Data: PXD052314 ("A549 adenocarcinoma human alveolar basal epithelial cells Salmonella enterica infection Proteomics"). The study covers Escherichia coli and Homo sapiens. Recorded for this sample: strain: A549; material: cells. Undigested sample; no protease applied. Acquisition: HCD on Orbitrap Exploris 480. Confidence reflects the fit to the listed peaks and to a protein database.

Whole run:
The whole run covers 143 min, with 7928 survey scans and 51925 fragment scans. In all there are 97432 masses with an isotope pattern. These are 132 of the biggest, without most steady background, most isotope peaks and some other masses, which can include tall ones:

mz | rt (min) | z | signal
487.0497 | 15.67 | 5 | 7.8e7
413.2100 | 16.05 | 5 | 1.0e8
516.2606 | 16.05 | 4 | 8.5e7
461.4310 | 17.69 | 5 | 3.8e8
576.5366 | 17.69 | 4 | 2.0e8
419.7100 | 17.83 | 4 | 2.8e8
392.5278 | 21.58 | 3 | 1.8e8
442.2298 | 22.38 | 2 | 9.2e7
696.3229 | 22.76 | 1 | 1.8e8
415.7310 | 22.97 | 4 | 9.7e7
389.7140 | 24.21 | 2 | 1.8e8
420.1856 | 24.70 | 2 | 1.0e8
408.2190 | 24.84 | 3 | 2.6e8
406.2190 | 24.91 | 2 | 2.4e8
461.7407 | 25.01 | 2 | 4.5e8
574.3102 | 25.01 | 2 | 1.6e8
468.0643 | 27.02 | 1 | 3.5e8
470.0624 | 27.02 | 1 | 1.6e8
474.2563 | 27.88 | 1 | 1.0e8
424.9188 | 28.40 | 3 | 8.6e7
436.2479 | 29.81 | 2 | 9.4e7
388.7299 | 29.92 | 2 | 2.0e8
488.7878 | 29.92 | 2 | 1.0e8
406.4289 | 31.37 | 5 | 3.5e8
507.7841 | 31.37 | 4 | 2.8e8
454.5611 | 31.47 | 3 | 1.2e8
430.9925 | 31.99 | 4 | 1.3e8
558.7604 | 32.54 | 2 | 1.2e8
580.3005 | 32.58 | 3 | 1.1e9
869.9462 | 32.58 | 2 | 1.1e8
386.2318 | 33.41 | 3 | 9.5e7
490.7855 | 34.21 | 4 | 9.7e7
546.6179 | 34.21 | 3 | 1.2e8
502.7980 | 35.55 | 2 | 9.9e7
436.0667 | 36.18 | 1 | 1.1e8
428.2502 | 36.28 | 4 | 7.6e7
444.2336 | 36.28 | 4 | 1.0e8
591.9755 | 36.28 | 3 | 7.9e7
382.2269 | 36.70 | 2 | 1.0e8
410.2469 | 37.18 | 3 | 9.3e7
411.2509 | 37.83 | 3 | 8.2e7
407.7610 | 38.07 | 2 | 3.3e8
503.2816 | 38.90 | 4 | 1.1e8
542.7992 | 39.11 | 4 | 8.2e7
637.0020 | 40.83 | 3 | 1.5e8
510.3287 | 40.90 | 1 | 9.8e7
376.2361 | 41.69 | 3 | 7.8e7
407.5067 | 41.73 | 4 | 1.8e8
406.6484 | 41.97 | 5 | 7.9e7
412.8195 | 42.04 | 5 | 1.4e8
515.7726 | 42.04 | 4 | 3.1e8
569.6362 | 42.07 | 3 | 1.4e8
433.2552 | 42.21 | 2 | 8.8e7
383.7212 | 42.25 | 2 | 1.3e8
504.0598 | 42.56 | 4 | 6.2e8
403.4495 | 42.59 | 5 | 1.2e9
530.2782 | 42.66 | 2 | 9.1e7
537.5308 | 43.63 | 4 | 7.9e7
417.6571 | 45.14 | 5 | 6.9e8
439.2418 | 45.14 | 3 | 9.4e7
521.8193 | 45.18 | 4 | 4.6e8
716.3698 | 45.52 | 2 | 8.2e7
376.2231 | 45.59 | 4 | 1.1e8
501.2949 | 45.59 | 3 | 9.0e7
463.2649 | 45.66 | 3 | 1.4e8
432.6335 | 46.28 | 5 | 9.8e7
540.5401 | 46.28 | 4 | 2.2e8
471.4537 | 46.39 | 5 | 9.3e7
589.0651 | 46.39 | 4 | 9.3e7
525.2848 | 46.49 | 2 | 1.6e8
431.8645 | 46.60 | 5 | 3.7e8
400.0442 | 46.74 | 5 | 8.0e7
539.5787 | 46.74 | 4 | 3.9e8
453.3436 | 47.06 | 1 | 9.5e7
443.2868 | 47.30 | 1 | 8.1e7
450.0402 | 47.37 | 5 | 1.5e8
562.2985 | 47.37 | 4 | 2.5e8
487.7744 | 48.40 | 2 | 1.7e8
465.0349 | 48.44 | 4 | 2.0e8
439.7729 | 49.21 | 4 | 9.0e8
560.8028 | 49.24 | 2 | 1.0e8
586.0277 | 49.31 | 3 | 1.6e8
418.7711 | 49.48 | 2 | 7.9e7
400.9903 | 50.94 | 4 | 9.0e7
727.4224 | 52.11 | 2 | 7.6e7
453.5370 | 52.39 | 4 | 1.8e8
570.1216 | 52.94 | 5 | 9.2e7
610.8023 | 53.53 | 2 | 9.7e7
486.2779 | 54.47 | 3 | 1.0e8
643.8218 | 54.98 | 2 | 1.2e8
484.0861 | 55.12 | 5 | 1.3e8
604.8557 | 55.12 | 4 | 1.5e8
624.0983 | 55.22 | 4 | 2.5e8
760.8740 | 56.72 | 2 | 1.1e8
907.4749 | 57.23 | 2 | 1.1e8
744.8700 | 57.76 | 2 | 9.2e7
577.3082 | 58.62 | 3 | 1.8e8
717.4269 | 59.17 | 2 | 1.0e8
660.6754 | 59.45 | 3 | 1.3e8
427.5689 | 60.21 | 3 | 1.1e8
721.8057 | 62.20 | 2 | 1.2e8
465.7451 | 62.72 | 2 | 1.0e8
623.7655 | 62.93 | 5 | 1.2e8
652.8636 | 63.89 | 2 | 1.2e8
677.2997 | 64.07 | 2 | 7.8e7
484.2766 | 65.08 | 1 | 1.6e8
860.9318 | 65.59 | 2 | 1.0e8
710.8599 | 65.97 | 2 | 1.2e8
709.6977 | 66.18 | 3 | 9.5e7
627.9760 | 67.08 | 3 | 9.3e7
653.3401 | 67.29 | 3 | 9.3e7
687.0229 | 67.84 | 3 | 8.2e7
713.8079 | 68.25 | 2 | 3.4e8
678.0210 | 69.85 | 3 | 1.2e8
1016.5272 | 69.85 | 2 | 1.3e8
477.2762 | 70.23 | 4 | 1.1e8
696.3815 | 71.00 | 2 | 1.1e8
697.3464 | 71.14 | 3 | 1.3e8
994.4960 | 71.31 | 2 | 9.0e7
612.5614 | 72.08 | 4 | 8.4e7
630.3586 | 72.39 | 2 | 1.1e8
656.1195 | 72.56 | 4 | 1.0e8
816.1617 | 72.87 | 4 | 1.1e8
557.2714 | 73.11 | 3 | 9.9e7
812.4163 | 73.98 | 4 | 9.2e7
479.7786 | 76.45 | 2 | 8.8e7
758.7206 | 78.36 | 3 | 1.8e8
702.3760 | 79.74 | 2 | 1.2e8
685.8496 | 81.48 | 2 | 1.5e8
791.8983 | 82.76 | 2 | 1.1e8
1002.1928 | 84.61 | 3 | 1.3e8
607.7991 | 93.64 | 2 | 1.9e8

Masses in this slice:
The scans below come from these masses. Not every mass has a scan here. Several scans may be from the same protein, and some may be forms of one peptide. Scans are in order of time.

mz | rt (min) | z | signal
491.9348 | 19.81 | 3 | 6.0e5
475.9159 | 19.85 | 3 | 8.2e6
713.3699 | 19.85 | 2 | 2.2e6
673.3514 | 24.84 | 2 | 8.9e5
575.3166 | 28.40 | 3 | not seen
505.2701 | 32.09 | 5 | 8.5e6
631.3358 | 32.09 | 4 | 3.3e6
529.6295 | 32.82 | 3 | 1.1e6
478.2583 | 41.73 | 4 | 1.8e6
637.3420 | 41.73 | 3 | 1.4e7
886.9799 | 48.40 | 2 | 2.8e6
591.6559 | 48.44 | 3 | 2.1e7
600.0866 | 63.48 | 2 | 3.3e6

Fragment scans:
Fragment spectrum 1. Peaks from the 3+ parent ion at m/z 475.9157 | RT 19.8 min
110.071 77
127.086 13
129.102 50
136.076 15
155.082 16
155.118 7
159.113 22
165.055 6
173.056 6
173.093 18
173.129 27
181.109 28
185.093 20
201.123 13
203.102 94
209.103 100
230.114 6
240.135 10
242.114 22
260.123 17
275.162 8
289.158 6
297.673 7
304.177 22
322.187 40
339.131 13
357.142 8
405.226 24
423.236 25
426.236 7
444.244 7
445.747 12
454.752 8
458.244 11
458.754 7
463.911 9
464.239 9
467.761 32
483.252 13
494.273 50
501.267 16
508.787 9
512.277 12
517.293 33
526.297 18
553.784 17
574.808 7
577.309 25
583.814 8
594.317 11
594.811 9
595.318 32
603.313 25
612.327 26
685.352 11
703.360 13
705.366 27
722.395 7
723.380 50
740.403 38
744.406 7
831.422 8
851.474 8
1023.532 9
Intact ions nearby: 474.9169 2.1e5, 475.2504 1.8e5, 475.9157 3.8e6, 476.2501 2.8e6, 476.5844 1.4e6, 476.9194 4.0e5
Best match: HAITATQKTVDGPS
Probability: 99%
Peak assignments: 203.102 = y2 | 260.123 = y3 | 703.360 = y7 | 831.422 = y8 | 209.103 = b2 | 322.187 = b3 | 423.236 = b4 | 494.273 = b5 | 595.318 = b6 | 723.380 = b7 | 851.474 = b8 | 426.236 = b8++ | 526.297 = b10++ | 583.814 = b11++ | 612.327 = b12++ | 185.093 = y2-H2O | 242.114 = y3-H2O | 357.142 = y4-H2O | 685.352 = y7-H2O | 304.177 = b3-H2O | 405.226 = b4-H2O | 577.309 = b6-H2O | 289.158 = b6-H2O++ | 705.366 = b7-H2O | 467.761 = b9-H2O++ | 517.293 = b10-H2O++ | 574.808 = b11-H2O++ | 603.313 = b12-H2O++ | 181.109 = a2 | 127.086 = GP-CO internal | 155.082 = GP internal | 173.056 = DG internal | 173.093 = TA internal | 173.129 = TV-CO internal | 201.123 = TV internal | 230.114 = TQ internal | 444.244 = KTVD internal | 110.071 = H immonium

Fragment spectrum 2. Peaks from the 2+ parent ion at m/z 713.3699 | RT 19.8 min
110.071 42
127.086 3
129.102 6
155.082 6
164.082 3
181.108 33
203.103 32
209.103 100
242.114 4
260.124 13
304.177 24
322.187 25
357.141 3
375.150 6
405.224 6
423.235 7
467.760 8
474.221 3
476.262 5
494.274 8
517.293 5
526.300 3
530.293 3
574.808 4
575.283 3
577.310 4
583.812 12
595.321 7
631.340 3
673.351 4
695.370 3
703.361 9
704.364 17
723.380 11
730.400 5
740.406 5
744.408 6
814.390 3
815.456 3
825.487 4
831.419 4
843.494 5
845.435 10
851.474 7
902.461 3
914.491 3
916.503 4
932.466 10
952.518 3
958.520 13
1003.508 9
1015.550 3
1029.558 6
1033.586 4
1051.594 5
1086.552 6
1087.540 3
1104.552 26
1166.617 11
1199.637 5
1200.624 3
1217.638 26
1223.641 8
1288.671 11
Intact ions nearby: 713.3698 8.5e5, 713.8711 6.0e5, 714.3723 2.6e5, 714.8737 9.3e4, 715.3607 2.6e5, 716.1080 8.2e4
The same neutral mass as scan 1, at another charge and at about the same time. Recurring here: scan 1's b7, b8, b10++, b11++, y2, y3, y7 and y8.
Best match: HAITATQKTVDGPS
Probability: 99%
Peak assignments: 203.103 = y2 | 260.124 = y3 | 375.150 = y4 | 474.221 = y5 | 703.361 = y7 | 831.419 = y8 | 932.466 = y9 | 1003.508 = y10 | 1104.552 = y11 | 1217.638 = y12 | 1288.671 = y13 | 209.103 = b2 | 322.187 = b3 | 423.235 = b4 | 494.274 = b5 | 595.321 = b6 | 723.380 = b7 | 851.474 = b8 | 952.518 = b9 | 1051.594 = b10 | 526.300 = b10++ | 1166.617 = b11 | 583.812 = b11++ | 1223.641 = b12 | 242.114 = y3-H2O | 357.141 = y4-H2O | 814.390 = y8-NH3 | 1086.552 = y11-H2O | 1087.540 = y11-NH3 | 1199.637 = y12-H2O | 1200.624 = y12-NH3 | 304.177 = b3-H2O | 405.224 = b4-H2O | 476.262 = b5-H2O | 577.310 = b6-H2O | 467.760 = b9-H2O++ | 1033.586 = b10-H2O | 517.293 = b10-H2O++ | 574.808 = b11-H2O++ | 181.108 = a2 | 704.364 = parent-H2O++ | 127.086 = GP-CO internal | 155.082 = GP internal | 110.071 = H immonium

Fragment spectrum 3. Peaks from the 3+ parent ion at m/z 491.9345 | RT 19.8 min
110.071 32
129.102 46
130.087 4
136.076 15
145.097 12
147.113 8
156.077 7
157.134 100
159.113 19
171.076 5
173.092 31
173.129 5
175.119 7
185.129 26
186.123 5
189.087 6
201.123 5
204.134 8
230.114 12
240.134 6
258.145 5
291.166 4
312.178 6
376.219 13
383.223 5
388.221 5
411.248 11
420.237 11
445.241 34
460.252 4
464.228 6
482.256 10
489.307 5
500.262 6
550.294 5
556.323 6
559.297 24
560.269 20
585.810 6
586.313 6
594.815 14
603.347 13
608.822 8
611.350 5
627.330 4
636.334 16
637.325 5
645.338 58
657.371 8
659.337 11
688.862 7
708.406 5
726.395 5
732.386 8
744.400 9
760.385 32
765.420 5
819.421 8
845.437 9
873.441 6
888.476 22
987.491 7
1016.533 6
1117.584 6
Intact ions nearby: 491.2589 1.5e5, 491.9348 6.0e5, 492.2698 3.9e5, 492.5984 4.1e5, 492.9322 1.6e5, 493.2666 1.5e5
Best match: AITATQKTVDGPSGK
Probability: 99%
Peak assignments: 147.113 = y1 | 204.134 = y2 | 291.166 = y3 | 388.221 = y4 | 445.241 = y5 | 560.269 = y6 | 659.337 = y7 | 760.385 = y8 | 888.476 = y9 | 1016.533 = y10 | 1117.584 = y11 | 559.297 = y11++ | 594.815 = y12++ | 645.338 = y13++ | 185.129 = b2 | 586.313 = b6 | 129.102 = y1-H2O | 130.087 = y1-NH3 | 186.123 = y2-H2O | 500.262 = y10-NH3++ | 550.294 = y11-H2O++ | 585.810 = y12-H2O++ | 636.334 = y13-H2O++ | 157.134 = a2 | 145.097 = TA-CO internal | 173.092 = TA internal | 173.129 = TV-CO internal | 201.123 = TV internal | 230.114 = TQ internal

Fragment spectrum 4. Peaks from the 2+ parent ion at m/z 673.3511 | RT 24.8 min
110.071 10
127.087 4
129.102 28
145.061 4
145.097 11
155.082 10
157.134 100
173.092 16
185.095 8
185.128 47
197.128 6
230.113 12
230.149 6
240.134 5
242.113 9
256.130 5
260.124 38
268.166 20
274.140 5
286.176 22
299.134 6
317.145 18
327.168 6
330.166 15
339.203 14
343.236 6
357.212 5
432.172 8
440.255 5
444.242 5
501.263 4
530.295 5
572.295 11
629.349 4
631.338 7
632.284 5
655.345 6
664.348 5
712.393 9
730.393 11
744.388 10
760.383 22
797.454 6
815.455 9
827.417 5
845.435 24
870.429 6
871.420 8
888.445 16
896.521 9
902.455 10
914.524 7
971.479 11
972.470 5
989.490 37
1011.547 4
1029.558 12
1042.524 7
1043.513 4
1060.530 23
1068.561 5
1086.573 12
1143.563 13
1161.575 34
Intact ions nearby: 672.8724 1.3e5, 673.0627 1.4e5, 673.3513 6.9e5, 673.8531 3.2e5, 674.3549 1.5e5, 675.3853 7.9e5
Compared with scan 3, the neutral mass is about 128.09 Da lighter. Recurring here: scan 3's b2. Moved by the same mass: that scan's y4 to 260.124 (y3 here), y5 to 317.145 (y4 here), y6 to 432.172 (y5 here), y8 to 632.284 (y7 here), y9 to 760.383 (y8 here).
Best match: AITATQKTVDGPSG
Probability: 99%
Peak assignments: 260.124 = y3 | 317.145 = y4 | 432.172 = y5 | 632.284 = y7 | 760.383 = y8 | 888.445 = y9 | 989.490 = y10 | 1060.530 = y11 | 1161.575 = y12 | 185.128 = b2 | 286.176 = b3 | 357.212 = b4 | 815.455 = b8 | 914.524 = b9 | 1029.558 = b10 | 1086.573 = b11 | 145.061 = y2-H2O | 242.113 = y3-H2O | 299.134 = y4-H2O | 870.429 = y9-H2O | 871.420 = y9-NH3 | 971.479 = y10-H2O | 972.470 = y10-NH3 | 1042.524 = y11-H2O | 1143.563 = y12-H2O | 268.166 = b3-H2O | 339.203 = b4-H2O | 440.255 = b5-H2O | 797.454 = b8-H2O | 896.521 = b9-H2O | 1011.547 = b10-H2O | 1068.561 = b11-H2O | 157.134 = a2 | 664.348 = parent-H2O++ | 127.087 = GP-CO internal | 145.097 = TA-CO internal | 155.082 = GP internal | 173.092 = TA internal | 230.113 = TQ internal | 230.149 = KT internal | 256.130 = TAT-H2O internal | 274.140 = TAT internal | 444.242 = KTVD internal

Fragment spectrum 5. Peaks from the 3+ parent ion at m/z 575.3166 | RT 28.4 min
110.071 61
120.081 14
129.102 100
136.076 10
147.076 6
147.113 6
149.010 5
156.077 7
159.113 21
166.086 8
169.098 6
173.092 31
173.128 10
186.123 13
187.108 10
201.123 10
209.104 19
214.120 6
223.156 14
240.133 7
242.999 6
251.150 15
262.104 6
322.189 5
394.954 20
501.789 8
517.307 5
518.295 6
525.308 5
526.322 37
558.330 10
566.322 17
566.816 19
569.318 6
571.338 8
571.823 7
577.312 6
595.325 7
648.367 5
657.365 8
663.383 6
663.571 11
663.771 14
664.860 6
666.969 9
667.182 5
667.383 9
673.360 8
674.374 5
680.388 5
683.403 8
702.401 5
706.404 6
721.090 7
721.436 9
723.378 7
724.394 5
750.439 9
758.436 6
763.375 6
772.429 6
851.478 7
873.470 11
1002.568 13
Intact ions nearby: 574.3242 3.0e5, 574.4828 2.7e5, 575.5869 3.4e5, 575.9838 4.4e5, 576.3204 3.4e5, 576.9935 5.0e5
Against scan 1, this peptide measures about 298.20 Da heavier. Recurring here: that scan's b2, b3, b6, b7 and b8. Moved by the same mass: scan 1's y3 to 558.330 (y6 here).
Best match: HAITATQKTVDGPSGKL
Probability: 99%
Peak assignments: 159.113 = y3++ | 251.150 = y5++ | 558.330 = y6 | 673.360 = y7 | 772.429 = y8 | 873.470 = y9 | 758.436 = y15++ | 209.104 = b2 | 322.189 = b3 | 595.325 = b6 | 723.378 = b7 | 851.478 = b8 | 577.312 = b6-H2O | 569.318 = parent-H2O+++ | 110.071 = H immonium

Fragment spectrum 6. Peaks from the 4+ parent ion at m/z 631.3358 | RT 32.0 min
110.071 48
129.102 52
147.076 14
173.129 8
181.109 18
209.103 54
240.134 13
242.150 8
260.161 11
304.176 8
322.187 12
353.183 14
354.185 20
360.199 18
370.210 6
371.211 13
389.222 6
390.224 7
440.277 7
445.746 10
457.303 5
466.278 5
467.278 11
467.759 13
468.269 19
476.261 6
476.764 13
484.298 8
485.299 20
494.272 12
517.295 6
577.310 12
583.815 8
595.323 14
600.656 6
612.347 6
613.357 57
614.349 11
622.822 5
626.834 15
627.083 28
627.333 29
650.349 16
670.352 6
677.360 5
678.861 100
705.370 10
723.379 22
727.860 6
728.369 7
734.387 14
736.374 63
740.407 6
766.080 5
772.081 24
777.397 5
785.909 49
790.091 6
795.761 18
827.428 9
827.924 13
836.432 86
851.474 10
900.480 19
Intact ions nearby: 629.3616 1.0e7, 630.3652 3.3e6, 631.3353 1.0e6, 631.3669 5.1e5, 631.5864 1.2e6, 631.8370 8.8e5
Compared with scan 5, this peptide measures about 798.39 Da heavier. Shared peaks include that scan's b2, b3, b6, b7 and b8. Moved by the same mass, divided by the ion's charge: that scan's y5++ to 650.349 (y12++ here).
Best match: HAITATQKTVDGPSGKLWRDGRGA
Probability: 99%
Peak assignments: 147.076 = y2 | 360.199 = y4 | 650.349 = y12++ | 678.861 = y13++ | 736.374 = y14++ | 785.909 = y15++ | 836.432 = y16++ | 900.480 = y17++ | 600.656 = y17+++ | 734.387 = y21+++ | 772.081 = y22+++ | 795.761 = y23+++ | 209.103 = b2 | 322.187 = b3 | 494.272 = b5 | 595.323 = b6 | 723.379 = b7 | 851.474 = b8 | 476.764 = b9++ | 583.815 = b11++ | 670.352 = y13-NH3++ | 727.860 = y14-NH3++ | 777.397 = y15-NH3++ | 827.428 = y16-H2O++ | 827.924 = y16-NH3++ | 304.176 = b3-H2O | 476.261 = b5-H2O | 577.310 = b6-H2O | 705.370 = b7-H2O | 467.759 = b9-H2O++ | 517.295 = b10-H2O++ | 181.109 = a2 | 466.278 = a5 | 626.834 = parent-H2O++++ | 627.083 = parent-NH3++++ | 370.210 = PSGK internal | 110.071 = H immonium | 627.333 = parent-NH3++++ isotope

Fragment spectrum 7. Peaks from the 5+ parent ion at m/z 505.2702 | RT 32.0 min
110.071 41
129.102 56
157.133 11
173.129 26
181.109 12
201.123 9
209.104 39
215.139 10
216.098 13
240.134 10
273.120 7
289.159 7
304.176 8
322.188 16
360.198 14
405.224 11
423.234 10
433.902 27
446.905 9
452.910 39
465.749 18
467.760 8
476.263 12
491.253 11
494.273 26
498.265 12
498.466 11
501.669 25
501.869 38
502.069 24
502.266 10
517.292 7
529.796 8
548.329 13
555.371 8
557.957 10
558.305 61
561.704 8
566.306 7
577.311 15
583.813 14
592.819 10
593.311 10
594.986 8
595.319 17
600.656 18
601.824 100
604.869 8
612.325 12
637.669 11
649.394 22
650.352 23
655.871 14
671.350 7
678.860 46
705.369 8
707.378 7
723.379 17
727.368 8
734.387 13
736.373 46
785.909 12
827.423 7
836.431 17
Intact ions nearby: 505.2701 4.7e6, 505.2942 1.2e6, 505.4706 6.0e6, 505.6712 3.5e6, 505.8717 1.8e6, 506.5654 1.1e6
The same neutral mass as scan 6, in a different charge state and at about the same time. Recurring here: scan 6's y4, y12++, y13++, y14++, y15++, y16++, y17+++ and y21+++.
Best match: HAITATQKTVDGPSGKLWRDGRGA
Probability: 99%
Peak assignments: 360.198 = y4 | 465.749 = y8++ | 529.796 = y9++ | 558.305 = y10++ | 601.824 = y11++ | 650.352 = y12++ | 433.902 = y12+++ | 678.860 = y13++ | 452.910 = y13+++ | 736.373 = y14++ | 491.253 = y14+++ | 785.909 = y15++ | 836.431 = y16++ | 557.957 = y16+++ | 600.656 = y17+++ | 734.387 = y21+++ | 209.104 = b2 | 322.188 = b3 | 423.234 = b4 | 494.273 = b5 | 595.319 = b6 | 723.379 = b7 | 583.813 = b11++ | 612.325 = b12++ | 592.819 = y11-H2O++ | 593.311 = y11-NH3++ | 727.368 = y14-H2O++ | 827.423 = y16-H2O++ | 304.176 = b3-H2O | 405.224 = b4-H2O | 476.263 = b5-H2O | 577.311 = b6-H2O | 289.159 = b6-H2O++ | 705.369 = b7-H2O | 467.760 = b9-H2O++ | 517.292 = b10-H2O++ | 181.109 = a2 | 501.669 = parent-H2O^5 | 501.869 = parent-NH3^5 | 173.129 = TV-CO internal | 201.123 = TV internal | 215.139 = IT internal | 110.071 = H immonium | 502.069 = parent-NH3^5 isotope | 502.266 = parent-NH3^5 2nd isotope

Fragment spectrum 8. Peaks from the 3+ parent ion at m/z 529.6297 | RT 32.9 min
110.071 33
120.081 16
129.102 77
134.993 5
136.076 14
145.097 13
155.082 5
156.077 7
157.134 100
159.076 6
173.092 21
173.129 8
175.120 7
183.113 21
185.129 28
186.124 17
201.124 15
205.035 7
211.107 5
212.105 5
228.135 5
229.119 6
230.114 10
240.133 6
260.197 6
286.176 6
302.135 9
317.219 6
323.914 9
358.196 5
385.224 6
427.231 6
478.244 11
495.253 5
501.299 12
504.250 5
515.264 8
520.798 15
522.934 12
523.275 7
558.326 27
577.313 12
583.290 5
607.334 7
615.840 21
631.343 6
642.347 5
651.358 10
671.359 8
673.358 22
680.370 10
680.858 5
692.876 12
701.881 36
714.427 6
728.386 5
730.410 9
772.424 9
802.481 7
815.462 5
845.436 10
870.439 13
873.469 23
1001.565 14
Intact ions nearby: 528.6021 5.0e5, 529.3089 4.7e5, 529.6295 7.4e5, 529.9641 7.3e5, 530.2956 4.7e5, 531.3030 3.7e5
Compared with scan 3, the neutral mass is about 113.09 Da heavier. Shared peaks include scan 3's b2. Shifted by that mass: that scan's y1 to 260.197 (y2 here), y2 to 317.219 (y3 here), y4 to 501.299 (y5 here), y5 to 558.326 (y6 here), y6 to 673.358 (y7 here).
Best match: AITATQKTVDGPSGKL
Probability: 99%
Peak assignments: 260.197 = y2 | 317.219 = y3 | 501.299 = y5 | 558.326 = y6 | 673.358 = y7 | 772.424 = y8 | 873.469 = y9 | 1001.565 = y10 | 615.840 = y12++ | 651.358 = y13++ | 701.881 = y14++ | 185.129 = b2 | 286.176 = b3 | 815.462 = b8 | 728.386 = b15++ | 642.347 = y13-H2O++ | 692.876 = y14-H2O++ | 157.134 = a2 | 145.097 = TA-CO internal | 155.082 = GP internal | 173.092 = TA internal | 173.129 = TV-CO internal | 183.113 = TV-H2O internal | 186.124 = GK internal | 201.124 = TV internal | 212.105 = TQ-H2O internal | 230.114 = TQ internal

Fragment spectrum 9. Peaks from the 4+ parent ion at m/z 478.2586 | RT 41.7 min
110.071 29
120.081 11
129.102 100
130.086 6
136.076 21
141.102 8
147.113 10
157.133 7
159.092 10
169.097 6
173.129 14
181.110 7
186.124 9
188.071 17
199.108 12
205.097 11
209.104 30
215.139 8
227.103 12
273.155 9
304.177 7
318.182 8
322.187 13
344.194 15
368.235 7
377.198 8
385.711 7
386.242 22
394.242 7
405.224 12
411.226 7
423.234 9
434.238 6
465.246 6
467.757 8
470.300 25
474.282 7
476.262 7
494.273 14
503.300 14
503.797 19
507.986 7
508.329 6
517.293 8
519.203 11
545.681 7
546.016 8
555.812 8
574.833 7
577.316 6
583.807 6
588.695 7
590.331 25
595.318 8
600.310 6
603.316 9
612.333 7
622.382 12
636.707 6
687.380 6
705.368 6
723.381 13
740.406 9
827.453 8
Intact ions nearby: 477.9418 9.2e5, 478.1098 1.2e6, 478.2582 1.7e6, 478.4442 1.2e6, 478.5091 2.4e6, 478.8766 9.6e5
Compared with scan 5, the neutral mass is about 186.08 Da heavier. Recurring here: scan 5's b2, b3, b6 and b7. Moved by the same mass, divided by the ion's charge: scan 5's y5++ to 344.194 (y6++ here).
Best match: HAITATQKTVDGPSGKLW
Probability: 99%
Peak assignments: 205.097 = y1 | 318.182 = y2 | 503.300 = y4 | 590.331 = y5 | 687.380 = y6 | 344.194 = y6++ | 209.104 = b2 | 322.187 = b3 | 423.234 = b4 | 494.273 = b5 | 595.318 = b6 | 723.381 = b7 | 583.807 = b11++ | 304.177 = b3-H2O | 405.224 = b4-H2O | 476.262 = b5-H2O | 577.316 = b6-H2O | 705.368 = b7-H2O | 467.757 = b9-H2O++ | 517.293 = b10-H2O++ | 603.316 = b12-H2O++ | 181.110 = a2 | 273.155 = SGK internal | 386.242 = SGKL internal | 110.071 = H immonium | 159.092 = W immonium

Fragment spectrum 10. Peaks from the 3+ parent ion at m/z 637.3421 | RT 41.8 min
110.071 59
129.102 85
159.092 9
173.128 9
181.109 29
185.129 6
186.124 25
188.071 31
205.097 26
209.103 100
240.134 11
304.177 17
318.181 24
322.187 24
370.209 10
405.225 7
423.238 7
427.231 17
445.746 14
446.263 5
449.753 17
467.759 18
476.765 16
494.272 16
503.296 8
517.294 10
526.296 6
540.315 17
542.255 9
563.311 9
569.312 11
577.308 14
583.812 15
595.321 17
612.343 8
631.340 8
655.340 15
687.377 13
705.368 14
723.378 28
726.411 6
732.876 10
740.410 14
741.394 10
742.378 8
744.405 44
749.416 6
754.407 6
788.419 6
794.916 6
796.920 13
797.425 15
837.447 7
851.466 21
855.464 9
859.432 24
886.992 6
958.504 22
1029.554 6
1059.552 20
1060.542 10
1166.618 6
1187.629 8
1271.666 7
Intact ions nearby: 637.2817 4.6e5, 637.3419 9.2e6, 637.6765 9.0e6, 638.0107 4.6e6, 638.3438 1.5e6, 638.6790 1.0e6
The same neutral mass as scan 9, at another charge and at about the same time. The peaks in common include that scan's b5, b6, b7, b11++, y1, y2, y4 and y6.
Best match: HAITATQKTVDGPSGKLW
Probability: 99%
Peak assignments: 205.097 = y1 | 318.181 = y2 | 503.296 = y4 | 687.377 = y6 | 744.405 = y7 | 859.432 = y8 | 958.504 = y9 | 1059.552 = y10 | 1187.629 = y11 | 794.916 = y15++ | 886.992 = y17++ | 209.103 = b2 | 322.187 = b3 | 423.238 = b4 | 494.272 = b5 | 595.321 = b6 | 723.378 = b7 | 851.466 = b8 | 476.765 = b9++ | 526.296 = b10++ | 1166.618 = b11 | 583.812 = b11++ | 732.876 = b15++ | 796.920 = b16++ | 304.177 = b3-H2O | 405.225 = b4-H2O | 577.308 = b6-H2O | 705.368 = b7-H2O | 467.759 = b9-H2O++ | 517.294 = b10-H2O++ | 788.419 = b16-NH3++ | 181.109 = a2 | 631.340 = parent-H2O+++ | 185.129 = AI internal | 186.124 = GK internal | 370.209 = PSGK internal | 110.071 = H immonium | 159.092 = W immonium | 797.425 = b16++ isotope

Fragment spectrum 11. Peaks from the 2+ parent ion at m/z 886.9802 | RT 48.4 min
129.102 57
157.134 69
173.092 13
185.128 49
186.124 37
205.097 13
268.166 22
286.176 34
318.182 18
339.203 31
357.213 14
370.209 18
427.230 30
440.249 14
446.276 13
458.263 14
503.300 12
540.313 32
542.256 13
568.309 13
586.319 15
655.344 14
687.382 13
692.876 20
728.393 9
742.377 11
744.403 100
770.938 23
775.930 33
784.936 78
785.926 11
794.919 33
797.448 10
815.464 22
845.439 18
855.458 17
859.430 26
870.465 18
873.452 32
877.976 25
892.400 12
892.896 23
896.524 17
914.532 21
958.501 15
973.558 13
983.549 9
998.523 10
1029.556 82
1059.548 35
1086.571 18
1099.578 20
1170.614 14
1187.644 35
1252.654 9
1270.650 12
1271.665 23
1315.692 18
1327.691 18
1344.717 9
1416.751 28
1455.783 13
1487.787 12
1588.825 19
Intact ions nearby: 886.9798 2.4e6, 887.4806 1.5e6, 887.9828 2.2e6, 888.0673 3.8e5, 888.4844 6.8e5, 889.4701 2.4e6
Against scan 10, this peptide measures about 137.06 Da lighter. Shared peaks include scan 10's y4, y6, y7, y8, y9, y10, y11 and y15++. Shifted by that mass: that scan's b3 to 185.128 (b2 here), b4 to 286.176 (b3 here), b5 to 357.213 (b4 here), b6 to 458.263 (b5 here), b7 to 586.319 (b6 here).
Best match: AITATQKTVDGPSGKLW
Probability: 99%
Peak assignments: 205.097 = y1 | 318.182 = y2 | 446.276 = y3 | 503.300 = y4 | 687.382 = y6 | 744.403 = y7 | 859.430 = y8 | 958.501 = y9 | 1059.548 = y10 | 1187.644 = y11 | 1315.692 = y12 | 1416.751 = y13 | 1487.787 = y14 | 1588.825 = y15 | 794.919 = y15++ | 185.128 = b2 | 286.176 = b3 | 357.213 = b4 | 458.263 = b5 | 586.319 = b6 | 815.464 = b8 | 914.532 = b9 | 1029.556 = b10 | 1086.571 = b11 | 1327.691 = b14 | 1455.783 = b15 | 728.393 = b15++ | 784.936 = b16++ | 1170.614 = y11-NH3 | 268.166 = b3-H2O | 339.203 = b4-H2O | 440.249 = b5-H2O | 568.309 = b6-H2O | 797.448 = b8-H2O | 896.524 = b9-H2O | 1252.654 = b13-H2O | 655.344 = b14-H2O++ | 775.930 = b16-H2O++ | 157.134 = a2 | 877.976 = parent-H2O++ | 173.092 = TA internal | 186.124 = GK internal | 370.209 = PSGK internal

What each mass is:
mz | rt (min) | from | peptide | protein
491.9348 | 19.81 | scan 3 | AITATQKTVDGPSGK | GAPDH
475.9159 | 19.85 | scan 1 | HAITATQKTVDGPS | GAPDH
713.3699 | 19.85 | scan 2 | HAITATQKTVDGPS | GAPDH
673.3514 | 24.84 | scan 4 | AITATQKTVDGPSG | GAPDH
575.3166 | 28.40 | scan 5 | HAITATQKTVDGPSGKL | GAPDH
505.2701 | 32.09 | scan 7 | HAITATQKTVDGPSGKLWRDGRGA | GAPDH
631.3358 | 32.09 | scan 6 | HAITATQKTVDGPSGKLWRDGRGA | GAPDH
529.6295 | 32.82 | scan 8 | AITATQKTVDGPSGKL | GAPDH
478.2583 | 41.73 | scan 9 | HAITATQKTVDGPSGKLW | GAPDH
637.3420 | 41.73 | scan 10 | HAITATQKTVDGPSGKLW | GAPDH
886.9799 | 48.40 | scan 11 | AITATQKTVDGPSGKLW | GAPDH
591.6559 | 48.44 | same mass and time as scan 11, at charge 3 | AITATQKTVDGPSGKLW | GAPDH
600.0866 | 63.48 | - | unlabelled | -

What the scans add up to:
- Scans 1, 2, 3, 4, 5, 6, 7, 8, 9, 10 and 11: 8 peptides of Glyceraldehyde-3-phosphate dehydrogenase (GAPDH, P04406). These scans cover residues 179-202 of its 335 residues.